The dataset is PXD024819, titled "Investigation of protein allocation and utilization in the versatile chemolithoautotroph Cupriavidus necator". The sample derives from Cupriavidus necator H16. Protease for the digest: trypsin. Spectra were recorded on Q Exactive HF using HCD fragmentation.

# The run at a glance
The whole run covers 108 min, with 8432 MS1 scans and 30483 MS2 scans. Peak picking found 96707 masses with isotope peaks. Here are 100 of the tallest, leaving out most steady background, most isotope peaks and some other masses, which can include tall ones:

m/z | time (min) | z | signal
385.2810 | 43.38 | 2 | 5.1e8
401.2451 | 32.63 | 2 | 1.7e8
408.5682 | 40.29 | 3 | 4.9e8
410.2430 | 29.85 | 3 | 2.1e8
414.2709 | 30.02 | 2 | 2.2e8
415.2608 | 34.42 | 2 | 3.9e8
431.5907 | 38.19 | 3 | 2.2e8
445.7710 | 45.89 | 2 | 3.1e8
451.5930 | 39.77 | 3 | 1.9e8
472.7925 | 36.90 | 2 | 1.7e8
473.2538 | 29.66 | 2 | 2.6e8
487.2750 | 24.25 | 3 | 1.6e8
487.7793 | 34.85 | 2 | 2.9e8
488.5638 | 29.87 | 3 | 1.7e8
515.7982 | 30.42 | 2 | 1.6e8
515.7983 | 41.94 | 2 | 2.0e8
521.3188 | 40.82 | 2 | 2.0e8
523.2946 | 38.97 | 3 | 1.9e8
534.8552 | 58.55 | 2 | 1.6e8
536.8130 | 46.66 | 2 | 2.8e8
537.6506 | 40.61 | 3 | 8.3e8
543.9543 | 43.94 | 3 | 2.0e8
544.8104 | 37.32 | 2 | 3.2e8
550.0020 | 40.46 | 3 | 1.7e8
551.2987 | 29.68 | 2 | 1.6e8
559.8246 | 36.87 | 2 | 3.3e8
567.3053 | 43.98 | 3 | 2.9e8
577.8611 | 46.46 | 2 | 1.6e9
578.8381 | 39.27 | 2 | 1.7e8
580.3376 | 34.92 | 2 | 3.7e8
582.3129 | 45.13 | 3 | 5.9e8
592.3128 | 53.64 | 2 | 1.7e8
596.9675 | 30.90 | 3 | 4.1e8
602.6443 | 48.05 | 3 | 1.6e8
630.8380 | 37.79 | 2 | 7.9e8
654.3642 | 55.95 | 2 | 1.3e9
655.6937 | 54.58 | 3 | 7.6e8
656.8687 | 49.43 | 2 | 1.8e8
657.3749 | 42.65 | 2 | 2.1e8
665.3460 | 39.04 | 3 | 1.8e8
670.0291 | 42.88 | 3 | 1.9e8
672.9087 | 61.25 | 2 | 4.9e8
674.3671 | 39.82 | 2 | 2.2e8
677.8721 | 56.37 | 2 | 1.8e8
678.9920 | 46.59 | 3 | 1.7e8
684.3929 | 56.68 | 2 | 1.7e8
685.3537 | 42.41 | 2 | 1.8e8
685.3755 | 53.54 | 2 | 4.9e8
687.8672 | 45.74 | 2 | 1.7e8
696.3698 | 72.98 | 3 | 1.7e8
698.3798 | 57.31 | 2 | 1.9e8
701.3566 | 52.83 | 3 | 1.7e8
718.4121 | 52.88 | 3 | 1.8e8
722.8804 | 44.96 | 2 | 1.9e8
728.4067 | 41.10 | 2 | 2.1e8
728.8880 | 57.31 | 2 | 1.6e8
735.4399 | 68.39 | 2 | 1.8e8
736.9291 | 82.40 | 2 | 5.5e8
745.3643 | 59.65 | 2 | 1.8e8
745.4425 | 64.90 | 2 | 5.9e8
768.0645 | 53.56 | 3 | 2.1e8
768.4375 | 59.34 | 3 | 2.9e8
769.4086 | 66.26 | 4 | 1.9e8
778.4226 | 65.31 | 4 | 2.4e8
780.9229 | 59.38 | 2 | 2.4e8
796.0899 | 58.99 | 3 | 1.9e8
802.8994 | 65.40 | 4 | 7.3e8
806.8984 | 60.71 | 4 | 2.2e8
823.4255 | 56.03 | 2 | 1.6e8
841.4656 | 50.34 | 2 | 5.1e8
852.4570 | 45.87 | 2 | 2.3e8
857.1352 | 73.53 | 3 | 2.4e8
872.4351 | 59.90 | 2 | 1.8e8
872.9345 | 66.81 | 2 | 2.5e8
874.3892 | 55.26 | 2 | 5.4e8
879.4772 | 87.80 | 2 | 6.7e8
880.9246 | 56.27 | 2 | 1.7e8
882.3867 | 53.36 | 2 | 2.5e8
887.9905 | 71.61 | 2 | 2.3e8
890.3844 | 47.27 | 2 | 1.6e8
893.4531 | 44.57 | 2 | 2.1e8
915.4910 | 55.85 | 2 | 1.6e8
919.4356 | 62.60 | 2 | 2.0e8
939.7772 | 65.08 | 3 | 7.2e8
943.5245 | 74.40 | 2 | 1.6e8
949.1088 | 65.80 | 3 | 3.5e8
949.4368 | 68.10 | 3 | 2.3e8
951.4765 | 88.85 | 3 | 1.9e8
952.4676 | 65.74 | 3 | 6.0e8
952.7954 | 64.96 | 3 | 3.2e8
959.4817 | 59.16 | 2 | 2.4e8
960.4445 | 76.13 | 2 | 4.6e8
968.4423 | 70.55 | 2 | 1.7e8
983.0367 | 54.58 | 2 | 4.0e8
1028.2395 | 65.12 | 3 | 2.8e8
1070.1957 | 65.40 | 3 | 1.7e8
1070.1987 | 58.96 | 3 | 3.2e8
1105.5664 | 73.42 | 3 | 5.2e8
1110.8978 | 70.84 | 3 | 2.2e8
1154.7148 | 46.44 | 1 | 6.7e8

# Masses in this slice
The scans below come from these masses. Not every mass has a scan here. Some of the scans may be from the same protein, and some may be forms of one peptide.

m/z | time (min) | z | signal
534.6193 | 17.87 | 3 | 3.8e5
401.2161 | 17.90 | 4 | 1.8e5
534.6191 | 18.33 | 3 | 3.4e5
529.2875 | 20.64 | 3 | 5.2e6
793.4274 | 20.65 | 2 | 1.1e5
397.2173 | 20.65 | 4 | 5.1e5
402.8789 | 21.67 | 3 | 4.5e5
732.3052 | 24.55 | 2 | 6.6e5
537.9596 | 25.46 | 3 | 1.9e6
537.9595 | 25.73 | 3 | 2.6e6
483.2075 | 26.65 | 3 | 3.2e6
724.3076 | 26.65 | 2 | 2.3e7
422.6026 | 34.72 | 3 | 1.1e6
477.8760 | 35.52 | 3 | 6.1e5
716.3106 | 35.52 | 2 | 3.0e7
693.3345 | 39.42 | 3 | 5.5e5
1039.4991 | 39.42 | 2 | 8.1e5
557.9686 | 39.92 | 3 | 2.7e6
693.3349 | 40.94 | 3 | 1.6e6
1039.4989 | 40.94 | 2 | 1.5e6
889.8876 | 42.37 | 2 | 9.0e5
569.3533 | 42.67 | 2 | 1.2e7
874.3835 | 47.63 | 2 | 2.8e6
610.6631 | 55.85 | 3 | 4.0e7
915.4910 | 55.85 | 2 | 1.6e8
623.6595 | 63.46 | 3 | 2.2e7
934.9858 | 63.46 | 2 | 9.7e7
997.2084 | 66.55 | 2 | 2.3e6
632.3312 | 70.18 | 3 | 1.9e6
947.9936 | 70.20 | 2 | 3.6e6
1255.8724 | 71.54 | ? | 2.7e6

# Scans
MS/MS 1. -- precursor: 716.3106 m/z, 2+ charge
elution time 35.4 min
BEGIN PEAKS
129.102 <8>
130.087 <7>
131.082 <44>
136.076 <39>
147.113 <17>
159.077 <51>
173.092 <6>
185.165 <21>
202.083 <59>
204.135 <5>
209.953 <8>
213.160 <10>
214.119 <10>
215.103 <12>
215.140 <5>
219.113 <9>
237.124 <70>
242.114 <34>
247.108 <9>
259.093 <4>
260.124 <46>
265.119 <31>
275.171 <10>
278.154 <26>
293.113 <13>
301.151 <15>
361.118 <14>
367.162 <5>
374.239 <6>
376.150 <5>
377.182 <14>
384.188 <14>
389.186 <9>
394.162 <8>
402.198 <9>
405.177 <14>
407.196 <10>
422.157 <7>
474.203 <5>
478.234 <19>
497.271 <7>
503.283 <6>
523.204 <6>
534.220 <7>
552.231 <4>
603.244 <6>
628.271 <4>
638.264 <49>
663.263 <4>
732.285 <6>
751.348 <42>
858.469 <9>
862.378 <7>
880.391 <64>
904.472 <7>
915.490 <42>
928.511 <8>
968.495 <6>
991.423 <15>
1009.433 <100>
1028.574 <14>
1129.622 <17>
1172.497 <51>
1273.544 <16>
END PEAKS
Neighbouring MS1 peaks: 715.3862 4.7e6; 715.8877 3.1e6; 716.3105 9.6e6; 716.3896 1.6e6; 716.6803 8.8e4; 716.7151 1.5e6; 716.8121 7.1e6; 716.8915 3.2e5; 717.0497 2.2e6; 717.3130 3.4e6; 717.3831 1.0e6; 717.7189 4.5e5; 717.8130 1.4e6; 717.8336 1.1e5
Putative IDs:
  SATYEEIC[+57.0215]AEMK	high, 99%
Protein: Glyceraldehyde-3-phosphate dehydrogenase (gapA, Q0K700)
Peak assignments:
ion	m/z
y1	147.113
y2	278.154
y3	407.196
y4	478.234
y5	638.264
y6	751.348
y7	880.391
y8	1009.433
y9	1172.497
y10	1273.544
b2	159.077
b3	260.124
b5	552.231
y1-H2O	129.102
y1-NH3	130.087
y3-H2O	389.186
y7-H2O	862.378
y8-H2O	991.423
y10-H2O²⁺	628.271
b3-H2O	242.114
b4-H2O	405.177
b5-H2O	534.220
b6-H2O	663.263
a2	131.082
internal-AT	173.092
internal-TY-CO	237.124
internal-TY-H2O	247.108
internal-EE	259.093
internal-TY	265.119
internal-YE	293.113
internal-C[+57.0215]AE	361.118
internal-TYE-H2O	376.150
internal-TYE	394.162
internal-YEE	422.157
internal-EIC[+57.0215]A	474.203
internal-TYEE	523.204
Imm-Y	136.076
Likely also present: SNVTLGGNAIEVAGK, charge 2, m/z 715.39; its peaks: b2 202.083, y2 204.135, y3 275.171, b3 301.151, y4 374.239, b4 402.198, y5 503.283, y9 858.469, y10 915.490, y11 1028.574, y12 1129.622

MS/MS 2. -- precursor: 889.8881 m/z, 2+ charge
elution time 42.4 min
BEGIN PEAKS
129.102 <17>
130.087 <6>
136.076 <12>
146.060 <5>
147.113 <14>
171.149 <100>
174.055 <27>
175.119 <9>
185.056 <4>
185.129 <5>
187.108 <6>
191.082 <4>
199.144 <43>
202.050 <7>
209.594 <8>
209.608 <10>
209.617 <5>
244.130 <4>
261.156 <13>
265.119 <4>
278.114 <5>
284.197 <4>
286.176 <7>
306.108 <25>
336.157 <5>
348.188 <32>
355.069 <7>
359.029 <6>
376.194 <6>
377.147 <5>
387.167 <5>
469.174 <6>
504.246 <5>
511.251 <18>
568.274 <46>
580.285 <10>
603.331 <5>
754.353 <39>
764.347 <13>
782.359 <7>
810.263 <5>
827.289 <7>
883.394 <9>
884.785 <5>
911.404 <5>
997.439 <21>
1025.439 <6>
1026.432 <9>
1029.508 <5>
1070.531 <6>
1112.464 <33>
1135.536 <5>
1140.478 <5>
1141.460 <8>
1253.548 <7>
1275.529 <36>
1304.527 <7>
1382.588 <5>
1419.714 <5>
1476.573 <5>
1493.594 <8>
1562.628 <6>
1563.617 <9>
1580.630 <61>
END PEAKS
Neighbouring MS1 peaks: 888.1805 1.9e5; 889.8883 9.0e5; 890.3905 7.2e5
Putative IDs:
  VVSW[+31.9898]YDNEWGYSNK	fairly high, 90%
Protein: Glyceraldehyde-3-phosphate dehydrogenase (gapA, Q0K700)
Peak assignments:
ion	m/z
y1	147.113
y2	261.156
y3	348.188
y4	511.251
y5	568.274
y6	754.353
y7	883.394
y8	997.439
y9	1112.464
y10	1275.529
y11	1493.594
y12	1580.630
b2	199.144
b3	286.176
b4	504.246
y1-H2O	129.102
y1-NH3	130.087
y2-NH3	244.130
y11-NH3	1476.573
y12-H2O	1562.628
y12-NH3	1563.617
a2	171.149
internal-VS	187.108
internal-SW[+31.9898]-CO	278.114
internal-SW[+31.9898]	306.108
internal-SW[+31.9898]Y	469.174
Imm-Y	136.076

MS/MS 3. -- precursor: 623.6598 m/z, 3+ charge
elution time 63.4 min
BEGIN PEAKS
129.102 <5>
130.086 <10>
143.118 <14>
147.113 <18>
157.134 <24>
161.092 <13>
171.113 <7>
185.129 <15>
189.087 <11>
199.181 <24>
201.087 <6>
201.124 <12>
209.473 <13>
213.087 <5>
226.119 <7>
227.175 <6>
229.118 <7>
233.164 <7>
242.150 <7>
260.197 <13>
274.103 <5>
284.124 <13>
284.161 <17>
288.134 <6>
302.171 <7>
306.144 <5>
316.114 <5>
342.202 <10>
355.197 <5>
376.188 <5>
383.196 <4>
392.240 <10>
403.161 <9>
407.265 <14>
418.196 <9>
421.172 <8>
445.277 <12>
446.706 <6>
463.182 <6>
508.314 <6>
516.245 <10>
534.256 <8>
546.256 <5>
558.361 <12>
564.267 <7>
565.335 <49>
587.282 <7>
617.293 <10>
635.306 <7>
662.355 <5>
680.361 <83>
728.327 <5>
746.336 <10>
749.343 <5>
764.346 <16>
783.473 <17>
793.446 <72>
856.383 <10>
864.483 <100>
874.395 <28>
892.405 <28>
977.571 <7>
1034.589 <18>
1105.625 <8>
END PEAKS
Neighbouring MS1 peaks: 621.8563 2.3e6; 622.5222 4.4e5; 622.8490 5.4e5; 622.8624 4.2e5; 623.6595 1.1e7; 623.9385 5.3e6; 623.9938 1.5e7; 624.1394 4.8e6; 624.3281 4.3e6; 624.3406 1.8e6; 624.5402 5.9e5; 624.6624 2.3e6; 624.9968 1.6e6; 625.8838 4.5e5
Putative IDs:
  TSIFDAEAGIALDGTFIK	high, 99%
Protein: Glyceraldehyde-3-phosphate dehydrogenase (gapA, Q0K700)
Peak assignments:
ion	m/z
y1	147.113
y2	260.197
y3	407.265
y4	508.314
y5	565.335
y6	680.361
y7	793.446
y8	864.483
y9	977.571
y10	1034.589
y11	1105.625
b2	189.087
b3	302.171
b5	564.267
b6	635.306
b7	764.346
b9	892.405
y1-H2O	129.102
y1-NH3	130.086
y6-H2O	662.355
b3-H2O	284.161
b5-H2O	546.256
b6-H2O	617.293
b7-H2O	746.336
b9-H2O	874.395
a2	161.092
internal-GI-CO	143.118
internal-IA-CO	157.134
internal-GI	171.113
internal-IA	185.129
internal-AE	201.087
internal-SI	201.124
internal-LD	229.118
internal-AGI	242.150
internal-DGT	274.103
internal-GTF-H2O	288.134
internal-GTF	306.144
internal-DAE	316.114
internal-IFD	376.188
internal-DGTF	421.172
internal-FDAE	463.182

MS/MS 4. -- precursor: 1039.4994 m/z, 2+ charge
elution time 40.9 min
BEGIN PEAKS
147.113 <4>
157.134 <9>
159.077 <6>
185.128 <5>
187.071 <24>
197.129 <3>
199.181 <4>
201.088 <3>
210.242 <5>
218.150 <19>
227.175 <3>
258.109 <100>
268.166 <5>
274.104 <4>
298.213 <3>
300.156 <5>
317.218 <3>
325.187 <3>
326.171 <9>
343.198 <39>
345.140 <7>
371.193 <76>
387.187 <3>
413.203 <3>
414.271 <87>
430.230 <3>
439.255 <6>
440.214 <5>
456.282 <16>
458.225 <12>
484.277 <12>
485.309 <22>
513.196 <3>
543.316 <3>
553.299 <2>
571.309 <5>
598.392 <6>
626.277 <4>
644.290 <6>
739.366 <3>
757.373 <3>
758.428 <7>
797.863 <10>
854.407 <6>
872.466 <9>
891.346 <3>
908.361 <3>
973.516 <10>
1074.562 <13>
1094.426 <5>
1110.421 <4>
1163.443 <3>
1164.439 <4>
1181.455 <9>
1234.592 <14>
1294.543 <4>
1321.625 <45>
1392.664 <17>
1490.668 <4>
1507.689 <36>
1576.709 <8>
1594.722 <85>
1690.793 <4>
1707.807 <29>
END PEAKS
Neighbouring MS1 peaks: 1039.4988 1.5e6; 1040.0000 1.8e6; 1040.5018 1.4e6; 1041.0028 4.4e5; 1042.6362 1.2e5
Putative IDs:
  GEAIISN[+0.9840]ASC[+57.0215]TTNC[+57.0215]LAPVAK	high, 99%
Protein: Glyceraldehyde-3-phosphate dehydrogenase (gapA, Q0K700)
Peak assignments:
ion	m/z
y1	147.113
y2	218.150
y3	317.218
y4	414.271
y5	485.309
y6	598.392
y7	758.428
y8	872.466
y9	973.516
y10	1074.562
y11	1234.592
y12	1321.625
y13	1392.664
y14	1507.689
y15	1594.722
y15²⁺	797.863
y16	1707.807
y16²⁺	854.407
b2	187.071
b3	258.109
b4	371.193
b5	484.277
b6	571.309
b8	757.373
y14-NH3	1490.668
y15-H2O	1576.709
y16-NH3	1690.793
b6-H2O	553.299
b8-H2O	739.366
a2	159.077
a4	343.198
a5	456.282
a6	543.316
internal-AI-CO	157.134
internal-AI	185.128
internal-PV	197.129
internal-II-CO	199.181
internal-EA	201.088
internal-II	227.175
internal-APV	268.166
internal-SN[+0.9840]A	274.104
internal-AII	298.213
internal-ISN[+0.9840]A	387.187

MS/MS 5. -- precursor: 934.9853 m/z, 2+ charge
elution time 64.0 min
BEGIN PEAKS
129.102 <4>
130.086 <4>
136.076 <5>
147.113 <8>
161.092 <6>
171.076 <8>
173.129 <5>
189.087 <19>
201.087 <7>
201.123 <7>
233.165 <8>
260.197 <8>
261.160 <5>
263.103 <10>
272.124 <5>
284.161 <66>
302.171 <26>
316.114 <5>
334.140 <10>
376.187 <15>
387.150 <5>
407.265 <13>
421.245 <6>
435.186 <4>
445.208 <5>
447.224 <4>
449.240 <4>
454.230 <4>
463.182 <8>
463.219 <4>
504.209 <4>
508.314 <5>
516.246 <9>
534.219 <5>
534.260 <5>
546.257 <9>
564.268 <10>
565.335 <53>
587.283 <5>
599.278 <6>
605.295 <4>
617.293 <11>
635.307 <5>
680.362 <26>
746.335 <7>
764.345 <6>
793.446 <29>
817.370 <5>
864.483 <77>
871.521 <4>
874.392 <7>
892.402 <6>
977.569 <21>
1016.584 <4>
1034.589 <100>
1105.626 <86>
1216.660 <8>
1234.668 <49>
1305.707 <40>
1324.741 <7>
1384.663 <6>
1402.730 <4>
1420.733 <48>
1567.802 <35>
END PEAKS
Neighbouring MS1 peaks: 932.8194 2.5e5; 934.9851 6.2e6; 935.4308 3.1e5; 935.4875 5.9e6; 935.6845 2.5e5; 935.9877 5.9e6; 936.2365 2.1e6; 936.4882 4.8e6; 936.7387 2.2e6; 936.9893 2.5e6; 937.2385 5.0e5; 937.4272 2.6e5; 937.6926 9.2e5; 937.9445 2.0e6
The same neutral mass as scan 3, in a different charge state. Shared peaks include that scan's y4, y5, y6, y7, y8, y9, y10 and y11.
Putative IDs:
  TSIFDAEAGIALDGTFIK	high, 99%
Protein: Glyceraldehyde-3-phosphate dehydrogenase (gapA, Q0K700)
Peak assignments:
ion	m/z
y1	147.113
y2	260.197
y3	407.265
y4	508.314
y5	565.335
y6	680.362
y7	793.446
y8	864.483
y9	977.569
y10	1034.589
y11	1105.626
y12	1234.668
y13	1305.707
y14	1420.733
y15	1567.802
b2	189.087
b3	302.171
b4	449.240
b5	564.268
b6	635.307
b7	764.345
b9	892.402
y1-H2O	129.102
y1-NH3	130.086
y10-H2O	1016.584
y12-H2O	1216.660
y14-H2O	1402.730
b2-H2O	171.076
b3-H2O	284.161
b5-H2O	546.257
b6-H2O	617.293
b7-H2O	746.335
b8-H2O	817.370
b9-H2O	874.392
a2	161.092
a4	421.245
internal-SI-CO	173.129
internal-AE	201.087
internal-SI	201.123
internal-IF-CO	233.165
internal-IF	261.160
internal-FD	263.103
internal-AEA	272.124
internal-DAE	316.114
internal-FDA	334.140
internal-IFD	376.187
internal-DAEA	387.150
internal-IFDA	447.224
internal-FDAE	463.182
internal-SIFD	463.219

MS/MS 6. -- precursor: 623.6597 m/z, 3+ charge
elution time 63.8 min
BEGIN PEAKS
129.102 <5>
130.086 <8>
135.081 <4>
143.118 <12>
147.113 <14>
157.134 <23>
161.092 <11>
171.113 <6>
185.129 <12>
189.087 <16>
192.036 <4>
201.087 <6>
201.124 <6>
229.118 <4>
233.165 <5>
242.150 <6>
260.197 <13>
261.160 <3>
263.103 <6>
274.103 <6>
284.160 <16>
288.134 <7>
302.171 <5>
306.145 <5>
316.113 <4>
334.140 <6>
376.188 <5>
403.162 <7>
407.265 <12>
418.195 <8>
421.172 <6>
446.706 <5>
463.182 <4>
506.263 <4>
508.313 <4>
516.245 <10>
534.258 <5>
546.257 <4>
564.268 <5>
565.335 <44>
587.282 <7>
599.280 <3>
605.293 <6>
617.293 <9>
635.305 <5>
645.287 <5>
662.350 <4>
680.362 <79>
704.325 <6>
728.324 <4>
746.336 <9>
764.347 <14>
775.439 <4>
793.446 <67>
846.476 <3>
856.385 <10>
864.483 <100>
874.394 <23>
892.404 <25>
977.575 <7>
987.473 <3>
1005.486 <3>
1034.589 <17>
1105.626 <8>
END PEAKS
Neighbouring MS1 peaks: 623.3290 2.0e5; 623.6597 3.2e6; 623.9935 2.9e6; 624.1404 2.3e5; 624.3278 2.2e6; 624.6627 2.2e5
Same precursor as scan 3 and at about the same time. The peaks in common include scan 3's y4, y5, y6, y7, y8, y9, y10 and y11.
Putative IDs:
  TSIFDAEAGIALDGTFIK	high, 99%
Protein: Glyceraldehyde-3-phosphate dehydrogenase (gapA, Q0K700)
Peak assignments:
ion	m/z
y1	147.113
y2	260.197
y3	407.265
y4	508.313
y5	565.335
y6	680.362
y7	793.446
y8	864.483
y9	977.575
y10	1034.589
y11	1105.626
b2	189.087
b3	302.171
b5	564.268
b6	635.305
b7	764.347
b9	892.404
b10	1005.486
y1-H2O	129.102
y1-NH3	130.086
y6-H2O	662.350
y7-H2O	775.439
y8-H2O	846.476
b3-H2O	284.160
b5-H2O	546.257
b6-H2O	617.293
b7-H2O	746.336
b9-H2O	874.394
b10-H2O	987.473
a2	161.092
internal-GI-CO	143.118
internal-IA-CO	157.134
internal-GI	171.113
internal-IA	185.129
internal-AE	201.087
internal-SI	201.124
internal-LD	229.118
internal-IF-CO	233.165
internal-AGI	242.150
internal-IF	261.160
internal-FD	263.103
internal-DGT	274.103
internal-GTF-H2O	288.134
internal-GTF	306.145
internal-DAE	316.113
internal-FDA	334.140
internal-IFD	376.188
internal-DGTF	421.172
internal-FDAE	463.182

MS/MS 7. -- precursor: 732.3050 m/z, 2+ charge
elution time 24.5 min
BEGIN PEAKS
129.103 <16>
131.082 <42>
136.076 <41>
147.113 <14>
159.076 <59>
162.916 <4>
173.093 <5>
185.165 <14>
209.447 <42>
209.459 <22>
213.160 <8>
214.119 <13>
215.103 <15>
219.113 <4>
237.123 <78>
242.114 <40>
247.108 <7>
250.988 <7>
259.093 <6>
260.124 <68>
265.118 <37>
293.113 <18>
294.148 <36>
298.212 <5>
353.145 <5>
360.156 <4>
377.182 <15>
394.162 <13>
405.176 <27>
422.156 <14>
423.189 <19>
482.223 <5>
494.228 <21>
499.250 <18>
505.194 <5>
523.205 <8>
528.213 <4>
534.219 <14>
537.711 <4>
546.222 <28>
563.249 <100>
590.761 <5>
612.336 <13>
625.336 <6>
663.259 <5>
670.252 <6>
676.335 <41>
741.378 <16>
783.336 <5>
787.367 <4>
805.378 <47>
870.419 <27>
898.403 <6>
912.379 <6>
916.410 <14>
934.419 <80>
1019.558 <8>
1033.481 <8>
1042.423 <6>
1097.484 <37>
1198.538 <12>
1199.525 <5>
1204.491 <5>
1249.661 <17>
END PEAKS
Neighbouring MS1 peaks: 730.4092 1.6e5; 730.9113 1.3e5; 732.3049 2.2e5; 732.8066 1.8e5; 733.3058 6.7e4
Relative to scan 1, this peptide measures about 31.99 Da heavier. Shared peaks include that scan's b2, b3 and y1. Shifted by that mass: that scan's y5 to 670.252, y6 to 783.336, y7 to 912.379, y9 to 1204.491.
Putative IDs:
  SATYEEIC[+57.0215]AEM[+31.9898]K	fairly high, 90%
Protein: Glyceraldehyde-3-phosphate dehydrogenase (gapA, Q0K700)
Peak assignments:
ion	m/z
y1	147.113
y5	670.252
y6	783.336
y7	912.379
y9	1204.491
b2	159.076
b3	260.124
b4	423.189
y1-H2O	129.103
y2-NH3	293.113
y3-NH3	422.156
b3-H2O	242.114
b4-H2O	405.176
b5-H2O	534.219
b6-H2O	663.259
a2	131.082
internal-TYE	394.162
internal-TYEE	523.205
Imm-Y	136.076

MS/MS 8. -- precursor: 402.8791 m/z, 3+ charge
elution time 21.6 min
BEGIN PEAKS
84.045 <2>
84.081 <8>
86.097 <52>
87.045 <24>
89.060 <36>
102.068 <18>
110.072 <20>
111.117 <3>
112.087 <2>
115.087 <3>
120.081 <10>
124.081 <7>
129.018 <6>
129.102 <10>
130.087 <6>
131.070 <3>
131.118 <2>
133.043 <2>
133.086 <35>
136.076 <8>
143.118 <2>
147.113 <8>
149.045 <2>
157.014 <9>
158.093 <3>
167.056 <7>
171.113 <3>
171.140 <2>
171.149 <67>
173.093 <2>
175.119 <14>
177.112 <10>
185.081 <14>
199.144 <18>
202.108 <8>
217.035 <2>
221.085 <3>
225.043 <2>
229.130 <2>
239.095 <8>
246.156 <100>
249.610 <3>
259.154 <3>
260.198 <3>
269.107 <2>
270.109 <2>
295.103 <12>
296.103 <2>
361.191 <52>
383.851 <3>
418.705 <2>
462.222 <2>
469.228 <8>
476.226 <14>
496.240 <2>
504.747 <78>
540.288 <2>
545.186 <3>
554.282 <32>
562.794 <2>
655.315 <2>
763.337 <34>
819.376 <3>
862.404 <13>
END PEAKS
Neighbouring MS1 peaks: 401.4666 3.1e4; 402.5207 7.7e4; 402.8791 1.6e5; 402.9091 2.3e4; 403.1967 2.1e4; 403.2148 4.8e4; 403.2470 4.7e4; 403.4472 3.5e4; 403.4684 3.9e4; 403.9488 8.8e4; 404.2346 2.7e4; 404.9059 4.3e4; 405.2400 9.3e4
Putative IDs:
  VVATDFRGDAR	high, 99%
Protein: Glyceraldehyde-3-phosphate dehydrogenase (gapA, Q0K700)
Peak assignments:
ion	m/z
y1	175.119
y2	246.156
y6²⁺	361.191
y7²⁺	418.705
y8²⁺	469.228
y9²⁺	504.747
y10²⁺	554.282
b2	199.144
y1-NH3	158.093
y2-NH3	229.130
y7-NH3	819.376
a2	171.149
internal-VA-CO	143.118
internal-VA	171.113
internal-AT	173.093
internal-DFRG	476.226
Imm-R-NH3	112.087
Imm-F	120.081

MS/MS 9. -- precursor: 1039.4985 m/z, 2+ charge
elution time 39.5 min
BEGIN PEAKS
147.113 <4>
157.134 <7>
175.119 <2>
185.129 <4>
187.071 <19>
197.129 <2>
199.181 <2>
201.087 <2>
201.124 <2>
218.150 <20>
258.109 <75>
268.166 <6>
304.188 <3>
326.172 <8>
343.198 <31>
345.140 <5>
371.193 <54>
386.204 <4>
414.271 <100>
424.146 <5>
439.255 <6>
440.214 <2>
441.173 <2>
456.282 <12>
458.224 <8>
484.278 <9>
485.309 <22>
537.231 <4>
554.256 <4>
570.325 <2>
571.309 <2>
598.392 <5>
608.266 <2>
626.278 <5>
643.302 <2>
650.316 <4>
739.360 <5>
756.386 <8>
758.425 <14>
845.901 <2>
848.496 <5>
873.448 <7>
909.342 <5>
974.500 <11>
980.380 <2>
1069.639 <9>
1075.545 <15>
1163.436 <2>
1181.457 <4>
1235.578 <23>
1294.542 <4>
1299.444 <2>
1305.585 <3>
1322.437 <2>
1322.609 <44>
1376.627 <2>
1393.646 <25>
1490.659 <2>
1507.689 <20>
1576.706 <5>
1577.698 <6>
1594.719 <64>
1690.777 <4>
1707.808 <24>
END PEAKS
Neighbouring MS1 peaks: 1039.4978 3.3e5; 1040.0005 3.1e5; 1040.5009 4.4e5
The same precursor as scan 4. A modification may sit on another residue here, which would move the fragments between the two sites. The peaks in common include scan 4's y2, y4, y5, y6, y7, y14, y15 and y16.
Putative IDs:
  GEAIISNASC[+57.0215]TTN[+0.9840]C[+57.0215]LAPVAK	high, 99%
Protein: Glyceraldehyde-3-phosphate dehydrogenase (gapA, Q0K700)
Peak assignments:
ion	m/z
y1	147.113
y2	218.150
y4	414.271
y5	485.309
y6	598.392
y7	758.425
y8	873.448
y9	974.500
y10	1075.545
y11	1235.578
y12	1322.609
y13	1393.646
y14	1507.689
y15	1594.719
y16	1707.808
b2	187.071
b3	258.109
b4	371.193
b5	484.278
b6	571.309
b8	756.386
y2-NH3	201.124
y12-NH3	1305.585
y13-NH3	1376.627
y14-NH3	1490.659
y15-H2O	1576.706
y15-NH3	1577.698
y16-NH3	1690.777
y16-NH3²⁺	845.901
b8-NH3	739.360
a4	343.198
a5	456.282
internal-AI-CO	157.134
internal-AI	185.129
internal-PV	197.129
internal-EA	201.087
internal-APV	268.166
internal-ISNA	386.204

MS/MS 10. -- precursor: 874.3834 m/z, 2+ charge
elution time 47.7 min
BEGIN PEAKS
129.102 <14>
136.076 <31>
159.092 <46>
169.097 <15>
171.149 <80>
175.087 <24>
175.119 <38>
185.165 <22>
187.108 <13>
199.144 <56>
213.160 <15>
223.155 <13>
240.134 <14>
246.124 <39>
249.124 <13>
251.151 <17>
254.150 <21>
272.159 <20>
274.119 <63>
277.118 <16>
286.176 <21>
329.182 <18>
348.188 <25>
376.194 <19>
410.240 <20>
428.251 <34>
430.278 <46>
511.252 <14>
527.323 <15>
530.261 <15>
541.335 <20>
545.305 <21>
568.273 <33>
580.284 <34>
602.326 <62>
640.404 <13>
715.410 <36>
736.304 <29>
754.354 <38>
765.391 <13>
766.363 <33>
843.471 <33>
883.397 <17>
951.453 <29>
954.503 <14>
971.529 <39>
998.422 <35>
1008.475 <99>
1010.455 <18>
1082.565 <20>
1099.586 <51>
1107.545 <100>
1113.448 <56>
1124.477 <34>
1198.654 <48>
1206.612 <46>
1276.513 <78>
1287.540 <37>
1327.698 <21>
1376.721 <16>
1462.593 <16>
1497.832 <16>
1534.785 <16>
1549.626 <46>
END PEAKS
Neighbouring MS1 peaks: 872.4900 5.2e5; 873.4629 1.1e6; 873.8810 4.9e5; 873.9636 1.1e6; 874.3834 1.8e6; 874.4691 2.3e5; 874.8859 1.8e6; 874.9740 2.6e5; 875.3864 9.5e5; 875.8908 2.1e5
Relative to scan 2, the neutral mass is about 31.01 Da lighter. Shared peaks include scan 2's b2, b3, y3, y4, y5, y6 and y7. Shifted by that mass: that scan's y11 to 1462.593, y12 to 1549.626.
Putative IDs:
  VVSWYDN[+0.9840]EWGYSNK	high, 99%
Protein: Glyceraldehyde-3-phosphate dehydrogenase (gapA, Q0K700)
Peak assignments:
ion	m/z
y3	348.188
y4	511.252
y5	568.273
y6	754.354
y7	883.397
y8	998.422
y9	1113.448
y10	1276.513
y11	1462.593
y12	1549.626
b2	199.144
b3	286.176
y1-H2O	129.102
a2	171.149
Imm-Y	136.076
Imm-W	159.092

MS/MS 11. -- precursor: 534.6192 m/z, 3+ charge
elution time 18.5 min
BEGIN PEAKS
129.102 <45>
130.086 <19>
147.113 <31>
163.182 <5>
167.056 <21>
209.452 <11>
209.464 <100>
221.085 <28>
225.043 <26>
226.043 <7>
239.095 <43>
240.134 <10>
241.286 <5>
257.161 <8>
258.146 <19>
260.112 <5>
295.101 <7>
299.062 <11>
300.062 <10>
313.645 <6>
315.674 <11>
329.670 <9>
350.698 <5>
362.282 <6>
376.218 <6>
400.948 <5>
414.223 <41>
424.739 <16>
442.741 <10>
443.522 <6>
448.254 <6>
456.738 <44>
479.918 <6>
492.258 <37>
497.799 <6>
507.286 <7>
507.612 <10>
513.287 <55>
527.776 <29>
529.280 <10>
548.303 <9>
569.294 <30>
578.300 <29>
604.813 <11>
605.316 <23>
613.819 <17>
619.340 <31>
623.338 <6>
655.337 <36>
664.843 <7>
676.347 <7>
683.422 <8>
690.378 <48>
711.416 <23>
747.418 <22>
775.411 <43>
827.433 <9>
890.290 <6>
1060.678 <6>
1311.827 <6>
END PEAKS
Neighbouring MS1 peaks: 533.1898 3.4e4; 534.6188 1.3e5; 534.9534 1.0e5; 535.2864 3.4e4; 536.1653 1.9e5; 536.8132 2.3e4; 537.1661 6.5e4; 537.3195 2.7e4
Putative IDs:
  RGLM[+15.9949]TTVHAATATQK	high, 99%
Protein: Glyceraldehyde-3-phosphate dehydrogenase (gapA, Q0K700)
Peak assignments:
ion	m/z
y1	147.113
y3	376.218
y5	548.303
y6	619.340
y7	690.378
y8	827.433
y8²⁺	414.223
b6	676.347
b7	775.411
b8²⁺	456.738
b9²⁺	492.258
b10²⁺	527.776
b11²⁺	578.300
b12²⁺	613.819
y1-H2O	129.102
y1-NH3	130.086
y2-H2O	257.161
y2-NH3	258.146
b6-H2O²⁺	329.670
b7-CH4SO	711.416
b11-H2O²⁺	569.294
b12-H2O²⁺	604.813
b13-H2O²⁺	655.337
a7	747.418
p-CH4SO³⁺	513.287

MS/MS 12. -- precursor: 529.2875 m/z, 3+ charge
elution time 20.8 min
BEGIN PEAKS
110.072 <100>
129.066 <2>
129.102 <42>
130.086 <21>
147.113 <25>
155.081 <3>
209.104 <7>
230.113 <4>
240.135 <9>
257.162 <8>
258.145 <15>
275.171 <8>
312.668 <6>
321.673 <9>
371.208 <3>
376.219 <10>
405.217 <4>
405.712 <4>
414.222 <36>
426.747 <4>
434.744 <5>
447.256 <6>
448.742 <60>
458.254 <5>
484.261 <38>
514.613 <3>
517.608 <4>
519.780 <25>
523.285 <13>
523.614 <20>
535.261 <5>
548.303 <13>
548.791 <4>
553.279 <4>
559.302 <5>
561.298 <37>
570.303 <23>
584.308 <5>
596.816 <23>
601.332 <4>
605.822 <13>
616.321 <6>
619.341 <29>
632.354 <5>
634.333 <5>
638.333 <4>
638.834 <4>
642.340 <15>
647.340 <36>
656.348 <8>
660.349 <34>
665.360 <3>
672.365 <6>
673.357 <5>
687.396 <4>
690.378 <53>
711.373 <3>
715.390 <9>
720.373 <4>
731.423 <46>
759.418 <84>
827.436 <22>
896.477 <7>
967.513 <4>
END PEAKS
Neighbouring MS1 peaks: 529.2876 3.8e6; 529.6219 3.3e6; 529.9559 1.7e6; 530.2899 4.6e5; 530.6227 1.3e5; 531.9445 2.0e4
Against scan 11, the neutral mass is about 16.00 Da lighter. Shared peaks include that scan's y1, y3, y5, y6, y7, y8 and y8²⁺. Moved by the same mass, divided by the ion's charge: scan 11's b6 to 660.349, b7 to 759.418, b8²⁺ to 448.742, b9²⁺ to 484.261, b10²⁺ to 519.780.
Putative IDs:
  RGLMTTVHAATATQK	high, 99%
Protein: Glyceraldehyde-3-phosphate dehydrogenase (gapA, Q0K700)
Peak assignments:
ion	m/z
y1	147.113
y2	275.171
y3	376.219
y4	447.256
y5	548.303
y6	619.341
y7	690.378
y8	827.436
y8²⁺	414.222
b4	458.254
b5	559.302
b6	660.349
b7	759.418
b8	896.477
b8²⁺	448.742
b9	967.513
b9²⁺	484.261
b10²⁺	519.780
b11²⁺	570.303
b12²⁺	605.822
b13²⁺	656.348
b14²⁺	720.373
y1-H2O	129.102
y1-NH3	130.086
y2-H2O	257.162
y2-NH3	258.145
y6-H2O	601.332
y7-H2O	672.365
y7-NH3	673.357
y8-H2O²⁺	405.217
y8-NH3²⁺	405.712
b6-H2O	642.340
b6-H2O²⁺	321.673
b7-H2O²⁺	371.208
b11-H2O²⁺	561.298
b12-H2O²⁺	596.816
b13-H2O²⁺	647.340
b14-H2O²⁺	711.373
a6	632.354
a7	731.423
p-H2O³⁺	523.285
p-NH3³⁺	523.614
internal-HA	209.104
internal-TQ	230.113
Imm-H	110.072

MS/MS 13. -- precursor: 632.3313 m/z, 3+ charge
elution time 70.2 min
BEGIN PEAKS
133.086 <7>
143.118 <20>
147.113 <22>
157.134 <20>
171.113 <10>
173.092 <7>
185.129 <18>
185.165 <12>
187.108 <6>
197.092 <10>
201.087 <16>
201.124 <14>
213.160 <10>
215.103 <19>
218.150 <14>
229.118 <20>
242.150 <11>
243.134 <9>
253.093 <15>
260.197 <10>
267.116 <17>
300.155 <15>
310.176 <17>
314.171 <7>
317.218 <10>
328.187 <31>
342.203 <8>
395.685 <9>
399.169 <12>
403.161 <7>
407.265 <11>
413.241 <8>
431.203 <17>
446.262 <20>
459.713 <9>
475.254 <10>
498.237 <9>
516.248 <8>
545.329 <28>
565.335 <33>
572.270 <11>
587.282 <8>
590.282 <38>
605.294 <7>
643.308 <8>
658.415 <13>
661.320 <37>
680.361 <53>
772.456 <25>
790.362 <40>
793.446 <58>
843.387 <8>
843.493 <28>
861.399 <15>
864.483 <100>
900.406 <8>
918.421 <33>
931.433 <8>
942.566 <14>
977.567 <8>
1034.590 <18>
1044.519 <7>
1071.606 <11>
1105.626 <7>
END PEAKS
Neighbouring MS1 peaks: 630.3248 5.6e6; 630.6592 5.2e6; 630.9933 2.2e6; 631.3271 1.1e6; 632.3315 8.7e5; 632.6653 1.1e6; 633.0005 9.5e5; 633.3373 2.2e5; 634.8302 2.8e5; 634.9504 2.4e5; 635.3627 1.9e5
Relative to scan 3, this peptide measures about 26.01 Da heavier. Recurring here: that scan's y3, y5, y6, y7, y8, y9, y10 and y11. Moved by the same mass: that scan's b2 to 215.103, b3 to 328.187, b5 to 590.282, b6 to 661.320, b7 to 790.362.
Putative IDs:
  [+26.0157]-TSIFDAEAGIALDGTFIK	fairly high, 85%
Protein: Glyceraldehyde-3-phosphate dehydrogenase (gapA, Q0K700)
Peak assignments:
ion	m/z
y1	147.113
y2	260.197
y3	407.265
y5	565.335
y6	680.361
y7	793.446
y8	864.483
y9	977.567
y10	1034.590
y11	1105.626
b2	215.103
b3	328.187
b4	475.254
b5	590.282
b6	661.320
b7	790.362
b8	861.399
b9	918.421
b2-H2O	197.092
b3-H2O	310.176
b5-H2O	572.270
b6-H2O	643.308
b8-H2O	843.387
b9-H2O	900.406
a2	187.108
internal-GI-CO	143.118
internal-IA-CO	157.134
internal-GI	171.113
internal-AE-CO	173.092
internal-IA	185.129
internal-AE	201.087
internal-SI	201.124
internal-LD	229.118
internal-AGI	242.150
internal-ALD	300.155
internal-IALD	413.241

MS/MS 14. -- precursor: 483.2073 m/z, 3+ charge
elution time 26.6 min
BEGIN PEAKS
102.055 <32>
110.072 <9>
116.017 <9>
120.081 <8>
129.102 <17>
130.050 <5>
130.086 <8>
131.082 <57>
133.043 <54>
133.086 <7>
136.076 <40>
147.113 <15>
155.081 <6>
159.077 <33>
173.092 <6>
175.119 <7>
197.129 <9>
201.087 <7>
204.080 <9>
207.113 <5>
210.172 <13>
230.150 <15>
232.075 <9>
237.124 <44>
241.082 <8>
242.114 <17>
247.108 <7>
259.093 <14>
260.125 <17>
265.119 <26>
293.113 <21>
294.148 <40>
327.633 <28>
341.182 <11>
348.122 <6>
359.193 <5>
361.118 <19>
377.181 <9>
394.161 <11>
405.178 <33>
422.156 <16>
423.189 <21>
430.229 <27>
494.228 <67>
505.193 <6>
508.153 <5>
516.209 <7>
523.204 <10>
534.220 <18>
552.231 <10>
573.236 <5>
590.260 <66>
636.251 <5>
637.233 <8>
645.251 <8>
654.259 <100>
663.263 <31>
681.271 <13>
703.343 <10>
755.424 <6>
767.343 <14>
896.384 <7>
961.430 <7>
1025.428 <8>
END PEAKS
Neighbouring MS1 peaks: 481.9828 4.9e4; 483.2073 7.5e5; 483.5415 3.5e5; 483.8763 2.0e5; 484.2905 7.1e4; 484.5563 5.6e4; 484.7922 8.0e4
Relative to scan 1, the neutral mass is about 15.99 Da heavier. Recurring here: scan 1's b2, b3, b5 and y1. Moved by the same mass: scan 1's y2 to 294.148, y4 to 494.228, y5 to 654.259, y6 to 767.343, y7 to 896.384.
Putative IDs:
  SATYEEIC[+57.0215]AEM[+15.9949]K	high, 99%
Protein: Glyceraldehyde-3-phosphate dehydrogenase (gapA, Q0K700)
Peak assignments:
ion	m/z
y1	147.113
y2	294.148
y4	494.228
y5	654.259
y5²⁺	327.633
y6	767.343
y7	896.384
b2	159.077
b3	260.125
b4	423.189
b5	552.231
b6	681.271
b9	1025.428
y1-H2O	129.102
y1-NH3	130.086
y2-CH4SO	230.150
y3-CH4SO	359.193
y4-CH4SO	430.229
y5-CH4SO	590.260
y5-H2O	636.251
y5-NH3	637.233
y6-CH4SO	703.343
y8-CH4SO	961.430
b3-H2O	242.114
b4-H2O	405.178
b5-H2O	534.220
b6-H2O	663.263
a2	131.082
internal-AT-H2O	155.081
internal-AT	173.092
internal-AE	201.087
internal-C[+57.0215]A-CO	204.080
internal-C[+57.0215]A	232.075
internal-TY-CO	237.124
internal-EE-H2O	241.082
internal-TY-H2O	247.108
internal-EE	259.093
internal-TY	265.119
internal-YE	293.113
internal-AEM[+15.9949]	348.122
internal-C[+57.0215]AE	361.118
internal-TYE	394.161
internal-YEE	422.156
internal-C[+57.0215]AEM[+15.9949]	508.153
internal-TYEE	523.204
Imm-E	102.055
Imm-C(cam)	133.043
Imm-Y	136.076

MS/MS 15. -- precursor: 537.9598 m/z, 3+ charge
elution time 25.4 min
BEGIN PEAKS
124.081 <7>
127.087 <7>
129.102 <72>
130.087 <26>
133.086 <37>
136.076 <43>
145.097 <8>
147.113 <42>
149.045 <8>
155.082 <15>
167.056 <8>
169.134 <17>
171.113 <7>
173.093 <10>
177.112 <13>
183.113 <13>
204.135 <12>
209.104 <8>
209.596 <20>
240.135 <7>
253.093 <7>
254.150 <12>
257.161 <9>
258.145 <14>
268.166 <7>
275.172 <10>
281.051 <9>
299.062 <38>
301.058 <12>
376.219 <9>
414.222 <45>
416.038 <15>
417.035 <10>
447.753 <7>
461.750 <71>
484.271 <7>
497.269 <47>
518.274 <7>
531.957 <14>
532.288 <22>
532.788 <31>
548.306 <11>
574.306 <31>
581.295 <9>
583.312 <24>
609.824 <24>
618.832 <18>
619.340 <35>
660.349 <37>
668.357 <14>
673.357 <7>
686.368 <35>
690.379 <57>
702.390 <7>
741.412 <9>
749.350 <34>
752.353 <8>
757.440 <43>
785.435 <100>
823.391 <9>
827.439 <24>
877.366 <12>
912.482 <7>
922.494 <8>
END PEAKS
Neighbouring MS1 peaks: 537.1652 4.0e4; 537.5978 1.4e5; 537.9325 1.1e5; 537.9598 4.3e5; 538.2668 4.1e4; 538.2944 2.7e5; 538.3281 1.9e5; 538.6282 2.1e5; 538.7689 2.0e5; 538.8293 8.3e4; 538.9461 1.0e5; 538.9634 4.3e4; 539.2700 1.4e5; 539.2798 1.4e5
Putative IDs:
  [+26.0157]-RGLMTTVHAATATQK	very low, 30%
Protein: Glyceraldehyde-3-phosphate dehydrogenase (gapA, Q0K700), if the peptide is right
Peak assignments:
ion	m/z
y1	147.113
y2	275.172
y3	376.219
y5	548.306
y6	619.340
y7	690.379
y8	827.439
y8²⁺	414.222
b4	484.271
b6	686.368
b7	785.435
b8	922.494
b8²⁺	461.750
b9²⁺	497.269
b10²⁺	532.788
b11²⁺	583.312
b12²⁺	618.832
y1-H2O	129.102
y1-NH3	130.087
y2-H2O	257.161
y2-NH3	258.145
y7-NH3	673.357
b6-H2O	668.357
b11-H2O²⁺	574.306
b12-H2O²⁺	609.824
b13-H2O²⁺	660.349
a7	757.440
p-H2O³⁺	531.957
p-NH3³⁺	532.288
internal-AT-CO	145.097
internal-AT-H2O	155.082
internal-GL	171.113
internal-AT	173.093
internal-HA	209.104

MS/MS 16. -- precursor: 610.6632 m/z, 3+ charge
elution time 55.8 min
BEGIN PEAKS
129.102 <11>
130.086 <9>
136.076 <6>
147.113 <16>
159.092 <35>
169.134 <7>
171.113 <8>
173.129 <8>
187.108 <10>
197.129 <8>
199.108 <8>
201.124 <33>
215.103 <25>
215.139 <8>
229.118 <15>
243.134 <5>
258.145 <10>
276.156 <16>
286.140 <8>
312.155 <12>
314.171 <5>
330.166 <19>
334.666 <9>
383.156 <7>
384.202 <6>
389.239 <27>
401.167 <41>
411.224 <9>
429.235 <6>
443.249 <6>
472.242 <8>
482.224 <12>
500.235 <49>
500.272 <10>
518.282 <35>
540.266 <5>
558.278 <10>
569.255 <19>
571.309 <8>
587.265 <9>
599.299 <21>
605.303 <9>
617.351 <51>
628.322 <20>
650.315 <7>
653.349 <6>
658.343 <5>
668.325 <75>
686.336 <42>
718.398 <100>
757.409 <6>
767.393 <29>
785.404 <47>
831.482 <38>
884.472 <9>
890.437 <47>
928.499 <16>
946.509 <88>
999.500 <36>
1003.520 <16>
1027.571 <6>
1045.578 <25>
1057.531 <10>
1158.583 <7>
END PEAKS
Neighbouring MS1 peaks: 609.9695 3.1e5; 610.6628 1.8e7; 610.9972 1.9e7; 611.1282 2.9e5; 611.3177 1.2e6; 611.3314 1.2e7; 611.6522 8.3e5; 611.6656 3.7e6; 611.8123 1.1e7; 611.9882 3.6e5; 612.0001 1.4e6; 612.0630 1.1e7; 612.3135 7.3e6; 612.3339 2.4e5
Putative IDs:
  VPTSDVSVVDLTVELEK	fairly high, 95%
Protein: Glyceraldehyde-3-phosphate dehydrogenase (gapA, Q0K700)
Peak assignments:
ion	m/z
y1	147.113
y2	276.156
y3	389.239
y4	518.282
y5	617.351
y6	718.398
y7	831.482
y8	946.509
y9	1045.578
b2	197.129
b5	500.235
b6	599.299
b7	686.336
b8	785.404
b9	884.472
b10	999.500
y1-H2O	129.102
y1-NH3	130.086
y2-H2O	258.145
y4-H2O	500.272
y8-H2O	928.499
y9-H2O	1027.571
b5-H2O	482.224
b7-H2O	668.325
b8-H2O	767.393
a2	169.134
a5	472.242
a6	571.309
a7	658.343
a8	757.409
internal-PT-CO	171.113
internal-TV-CO	173.129
internal-VS	187.108
internal-PT	199.108
internal-TV	201.124
internal-DV	215.103
internal-LT	215.139
internal-DL	229.118
internal-EL	243.134
internal-PTS	286.140
internal-DLT-H2O	312.155
internal-VVD	314.171
internal-DLT	330.166
internal-PTSD	401.167
internal-VDLT	429.235
internal-LTVE	443.249
internal-PTSDVS	587.265

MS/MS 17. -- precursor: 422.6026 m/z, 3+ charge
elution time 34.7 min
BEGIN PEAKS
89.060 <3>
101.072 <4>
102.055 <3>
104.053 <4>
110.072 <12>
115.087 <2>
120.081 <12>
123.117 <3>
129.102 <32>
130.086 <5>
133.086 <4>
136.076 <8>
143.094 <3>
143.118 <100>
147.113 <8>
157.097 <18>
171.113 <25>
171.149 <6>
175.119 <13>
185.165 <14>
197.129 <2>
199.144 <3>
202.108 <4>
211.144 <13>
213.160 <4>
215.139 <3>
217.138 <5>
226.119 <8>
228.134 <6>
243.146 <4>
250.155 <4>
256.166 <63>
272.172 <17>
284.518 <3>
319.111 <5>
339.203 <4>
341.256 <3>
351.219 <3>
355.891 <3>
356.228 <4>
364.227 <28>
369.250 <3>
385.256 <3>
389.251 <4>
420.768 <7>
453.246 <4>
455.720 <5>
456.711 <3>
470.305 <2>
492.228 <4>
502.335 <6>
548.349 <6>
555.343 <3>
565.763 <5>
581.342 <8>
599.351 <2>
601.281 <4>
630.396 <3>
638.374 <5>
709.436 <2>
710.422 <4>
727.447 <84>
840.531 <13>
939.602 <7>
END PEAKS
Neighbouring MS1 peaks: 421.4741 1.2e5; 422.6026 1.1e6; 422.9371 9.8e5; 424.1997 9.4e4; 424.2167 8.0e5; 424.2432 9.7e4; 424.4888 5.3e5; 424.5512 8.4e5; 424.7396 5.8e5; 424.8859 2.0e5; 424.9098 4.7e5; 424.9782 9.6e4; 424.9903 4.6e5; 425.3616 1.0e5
Putative IDs:
  AVGVVIPQLNKK	high, 99%
Protein: Glyceraldehyde-3-phosphate dehydrogenase (gapA, Q0K700)
Peak assignments:
ion	m/z
y1	147.113
y3	389.251
y4	502.335
y5	630.396
y6	727.447
y6²⁺	364.227
y7	840.531
y7²⁺	420.768
y8	939.602
y8²⁺	470.305
y10²⁺	548.349
b2	171.113
b3	228.134
y1-H2O	129.102
y1-NH3	130.086
y6-NH3	710.422
a2	143.118
internal-VG	157.097
internal-VV-CO	171.149
internal-VI-CO	185.165
internal-VV	199.144
internal-IP	211.144
internal-VI	213.160
internal-PQ	226.119
internal-NK	243.146
internal-VGV	256.166
internal-IPQ	339.203
internal-LNK	356.228
internal-GVVI	369.250
internal-PQLN	453.246
internal-PQLNK	581.342
Imm-Q	101.072

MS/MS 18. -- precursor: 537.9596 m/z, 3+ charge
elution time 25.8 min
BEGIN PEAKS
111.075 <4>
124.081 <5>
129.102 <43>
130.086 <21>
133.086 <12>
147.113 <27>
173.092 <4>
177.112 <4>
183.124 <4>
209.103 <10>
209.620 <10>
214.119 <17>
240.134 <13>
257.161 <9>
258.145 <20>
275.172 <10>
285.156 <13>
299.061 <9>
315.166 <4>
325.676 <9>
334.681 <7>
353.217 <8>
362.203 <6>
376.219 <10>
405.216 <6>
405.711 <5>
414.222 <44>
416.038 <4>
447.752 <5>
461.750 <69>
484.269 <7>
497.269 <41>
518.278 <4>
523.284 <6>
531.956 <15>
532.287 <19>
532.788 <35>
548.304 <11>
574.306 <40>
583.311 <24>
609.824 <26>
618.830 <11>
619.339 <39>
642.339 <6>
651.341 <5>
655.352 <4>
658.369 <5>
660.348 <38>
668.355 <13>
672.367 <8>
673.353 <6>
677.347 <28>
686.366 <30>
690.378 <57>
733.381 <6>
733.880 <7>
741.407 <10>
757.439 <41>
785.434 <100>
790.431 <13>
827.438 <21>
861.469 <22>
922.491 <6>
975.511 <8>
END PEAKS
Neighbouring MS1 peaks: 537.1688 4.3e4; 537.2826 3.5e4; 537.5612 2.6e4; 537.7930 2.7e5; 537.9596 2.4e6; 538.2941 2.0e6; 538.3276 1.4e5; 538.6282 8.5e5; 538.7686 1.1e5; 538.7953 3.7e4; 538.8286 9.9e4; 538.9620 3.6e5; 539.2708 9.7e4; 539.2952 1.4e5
Relative to scan 12, the neutral mass is about 26.02 Da heavier. Recurring here: that scan's y1, y2, y3, y5, y6, y7, y8 and y8²⁺. Shifted by that mass, divided by the ion's charge: scan 12's b4 to 484.269, b6 to 686.366, b7 to 785.434, b8 to 922.491, b8²⁺ to 461.750.
Putative IDs:
  [+26.0157]-RGLMTTVHAATATQK	low, 55%
Protein: Glyceraldehyde-3-phosphate dehydrogenase (gapA, Q0K700), if the peptide is right
Peak assignments:
ion	m/z
y1	147.113
y2	275.172
y3	376.219
y5	548.304
y6	619.339
y7	690.378
y8	827.438
y8²⁺	414.222
b1	183.124
b4	484.269
b6	686.366
b7	785.434
b8	922.491
b8²⁺	461.750
b9²⁺	497.269
b10²⁺	532.788
b11²⁺	583.311
b12²⁺	618.830
b14²⁺	733.381
y1-H2O	129.102
y1-NH3	130.086
y2-H2O	257.161
y2-NH3	258.145
y7-H2O	672.367
y7-NH3	673.353
y8-H2O²⁺	405.216
y8-NH3²⁺	405.711
b6-H2O	668.355
b6-H2O²⁺	334.681
b9-H2O	975.511
b11-H2O²⁺	574.306
b12-H2O²⁺	609.824
b13-H2O²⁺	660.348
a6	658.369
a7	757.439
p-H2O³⁺	531.956
p-NH3³⁺	532.287
internal-AT	173.092
internal-HA	209.103
internal-AATA	315.166
b14²⁺+i	733.880

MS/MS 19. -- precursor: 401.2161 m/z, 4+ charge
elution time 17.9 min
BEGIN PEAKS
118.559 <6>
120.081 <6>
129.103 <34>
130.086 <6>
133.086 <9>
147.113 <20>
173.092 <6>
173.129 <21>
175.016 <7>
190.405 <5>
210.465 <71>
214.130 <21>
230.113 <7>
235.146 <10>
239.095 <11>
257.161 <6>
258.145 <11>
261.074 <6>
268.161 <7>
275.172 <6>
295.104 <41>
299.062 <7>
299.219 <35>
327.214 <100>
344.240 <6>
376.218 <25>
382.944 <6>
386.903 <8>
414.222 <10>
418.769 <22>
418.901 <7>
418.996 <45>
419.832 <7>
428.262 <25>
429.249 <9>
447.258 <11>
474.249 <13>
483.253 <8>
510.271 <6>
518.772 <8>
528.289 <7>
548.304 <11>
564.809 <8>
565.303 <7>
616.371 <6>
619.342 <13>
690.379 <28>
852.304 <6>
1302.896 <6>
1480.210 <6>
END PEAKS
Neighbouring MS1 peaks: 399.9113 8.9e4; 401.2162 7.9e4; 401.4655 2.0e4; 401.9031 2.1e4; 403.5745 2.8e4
The same neutral mass as scan 11, at another charge. The peaks in common include that scan's y1, y3, y5, y6, y7 and y8²⁺.
Putative IDs:
  RGLM[+15.9949]TTVHAATATQK	high, 99%
Protein: Glyceraldehyde-3-phosphate dehydrogenase (gapA, Q0K700)
Peak assignments:
ion	m/z
y1	147.113
y2	275.172
y3	376.218
y4	447.258
y5	548.304
y6	619.342
y7	690.379
y8²⁺	414.222
y11²⁺	564.809
b2	214.130
b3	327.214
b4	474.249
y1-H2O	129.103
y1-NH3	130.086
y2-H2O	257.161
y2-NH3	258.145
y4-H2O	429.249
b9-H2O²⁺	483.253
b10-H2O²⁺	518.772
a3	299.219
internal-AT	173.092
internal-TQ	230.113

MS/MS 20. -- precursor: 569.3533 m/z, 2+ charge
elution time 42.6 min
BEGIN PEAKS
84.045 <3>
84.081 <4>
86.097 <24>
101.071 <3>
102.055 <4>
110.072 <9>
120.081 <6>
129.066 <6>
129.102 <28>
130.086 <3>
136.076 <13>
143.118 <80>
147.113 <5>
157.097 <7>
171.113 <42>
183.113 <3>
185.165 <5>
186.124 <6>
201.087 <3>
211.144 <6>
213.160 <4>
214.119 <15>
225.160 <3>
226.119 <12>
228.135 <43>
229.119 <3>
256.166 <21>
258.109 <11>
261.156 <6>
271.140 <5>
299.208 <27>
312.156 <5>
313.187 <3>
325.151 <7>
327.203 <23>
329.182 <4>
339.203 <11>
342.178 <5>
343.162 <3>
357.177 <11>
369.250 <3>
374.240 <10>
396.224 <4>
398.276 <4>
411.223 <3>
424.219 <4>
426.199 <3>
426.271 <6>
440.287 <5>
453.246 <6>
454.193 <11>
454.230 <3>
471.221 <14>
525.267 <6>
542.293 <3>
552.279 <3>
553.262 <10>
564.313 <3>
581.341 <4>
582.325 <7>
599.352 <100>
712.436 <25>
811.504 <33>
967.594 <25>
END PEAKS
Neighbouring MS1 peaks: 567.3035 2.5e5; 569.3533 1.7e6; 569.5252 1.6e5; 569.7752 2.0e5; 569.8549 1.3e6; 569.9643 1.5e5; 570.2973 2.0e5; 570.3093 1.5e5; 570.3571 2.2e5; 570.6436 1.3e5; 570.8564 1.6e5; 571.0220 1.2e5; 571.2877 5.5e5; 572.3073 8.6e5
Relative to scan 17, this peptide measures about 128.09 Da lighter. The peaks in common include that scan's b2, b3 and y1. Shifted by that mass: scan 17's y3 to 261.156 (y2 here), y4 to 374.240 (y3 here), y6 to 599.352 (y5 here), y7 to 712.436 (y6 here), y8 to 811.504 (y7 here).
Putative IDs:
  AVGVVIPQLNK	high, 99%
Protein: Glyceraldehyde-3-phosphate dehydrogenase (gapA, Q0K700)
Peak assignments:
ion	m/z
y1	147.113
y2	261.156
y3	374.240
y5	599.352
y6	712.436
y7	811.504
y9	967.594
b2	171.113
b3	228.135
b4	327.203
b5	426.271
y1-H2O	129.102
y1-NH3	130.086
y5-NH3	582.325
a2	143.118
a4	299.208
a5	398.276
internal-VG	157.097
internal-VI-CO	185.165
internal-IP	211.144
internal-VI	213.160
internal-PQ	226.119
internal-VGV	256.166
internal-IPQ	339.203
internal-GVVI	369.250
internal-PQLN	453.246
Imm-Q-NH3	84.045
Imm-K-NH3	84.081
Imm-L/I	86.097
Imm-Q	101.071

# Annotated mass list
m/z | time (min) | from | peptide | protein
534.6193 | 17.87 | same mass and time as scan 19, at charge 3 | RGLM[+15.9949]TTVHAATATQK | gapA
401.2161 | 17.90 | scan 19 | RGLM[+15.9949]TTVHAATATQK | gapA
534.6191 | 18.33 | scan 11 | RGLM[+15.9949]TTVHAATATQK | gapA
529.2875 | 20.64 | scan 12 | RGLMTTVHAATATQK | gapA
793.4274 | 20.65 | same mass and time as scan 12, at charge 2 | RGLMTTVHAATATQK | gapA
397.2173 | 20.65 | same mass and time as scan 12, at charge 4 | RGLMTTVHAATATQK | gapA
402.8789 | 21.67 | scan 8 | VVATDFRGDAR | gapA
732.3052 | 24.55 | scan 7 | SATYEEIC[+57.0215]AEM[+31.9898]K | gapA
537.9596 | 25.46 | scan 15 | [+26.0157]-RGLMTTVHAATATQK (only a guess) | gapA, if the peptide is right
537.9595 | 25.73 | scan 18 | [+26.0157]-RGLMTTVHAATATQK (uncertain) | gapA, if the peptide is right
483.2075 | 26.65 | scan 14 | SATYEEIC[+57.0215]AEM[+15.9949]K | gapA
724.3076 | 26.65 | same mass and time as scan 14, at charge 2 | SATYEEIC[+57.0215]AEM[+15.9949]K | gapA
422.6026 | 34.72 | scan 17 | AVGVVIPQLNKK | gapA
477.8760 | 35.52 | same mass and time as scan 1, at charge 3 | SATYEEIC[+57.0215]AEMK | gapA
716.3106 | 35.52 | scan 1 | SATYEEIC[+57.0215]AEMK | gapA
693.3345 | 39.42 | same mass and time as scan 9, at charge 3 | GEAIISNASC[+57.0215]TTN[+0.9840]C[+57.0215]LAPVAK | gapA
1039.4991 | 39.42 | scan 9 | GEAIISNASC[+57.0215]TTN[+0.9840]C[+57.0215]LAPVAK | gapA
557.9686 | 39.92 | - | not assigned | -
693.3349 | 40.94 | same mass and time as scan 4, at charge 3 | GEAIISN[+0.9840]ASC[+57.0215]TTNC[+57.0215]LAPVAK | gapA
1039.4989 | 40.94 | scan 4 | GEAIISN[+0.9840]ASC[+57.0215]TTNC[+57.0215]LAPVAK | gapA
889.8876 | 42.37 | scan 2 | VVSW[+31.9898]YDNEWGYSNK | gapA
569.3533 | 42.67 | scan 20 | AVGVVIPQLNK | gapA
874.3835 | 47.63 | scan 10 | VVSWYDN[+0.9840]EWGYSNK | gapA
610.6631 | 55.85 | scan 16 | VPTSDVSVVDLTVELEK | gapA
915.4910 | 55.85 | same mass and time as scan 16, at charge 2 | VPTSDVSVVDLTVELEK | gapA
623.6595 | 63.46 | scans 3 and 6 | TSIFDAEAGIALDGTFIK | gapA
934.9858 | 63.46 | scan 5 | TSIFDAEAGIALDGTFIK | gapA
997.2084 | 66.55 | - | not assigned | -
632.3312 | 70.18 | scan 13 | [+26.0157]-TSIFDAEAGIALDGTFIK | gapA
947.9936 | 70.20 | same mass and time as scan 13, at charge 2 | [+26.0157]-TSIFDAEAGIALDGTFIK | gapA
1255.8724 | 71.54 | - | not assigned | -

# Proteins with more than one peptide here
- Scans 1, 2, 3, 4, 5, 6, 7, 8, 9, 10, 11, 12, 13, 14, 16, 17, 19 and 20: 9 peptides of Glyceraldehyde-3-phosphate dehydrogenase (gapA, Q0K700). These scans cover residues 142-161, 171-185, 215-226, 234-262 and 280-322 of its 332 residues. Scans 15 and 18 may belong here too.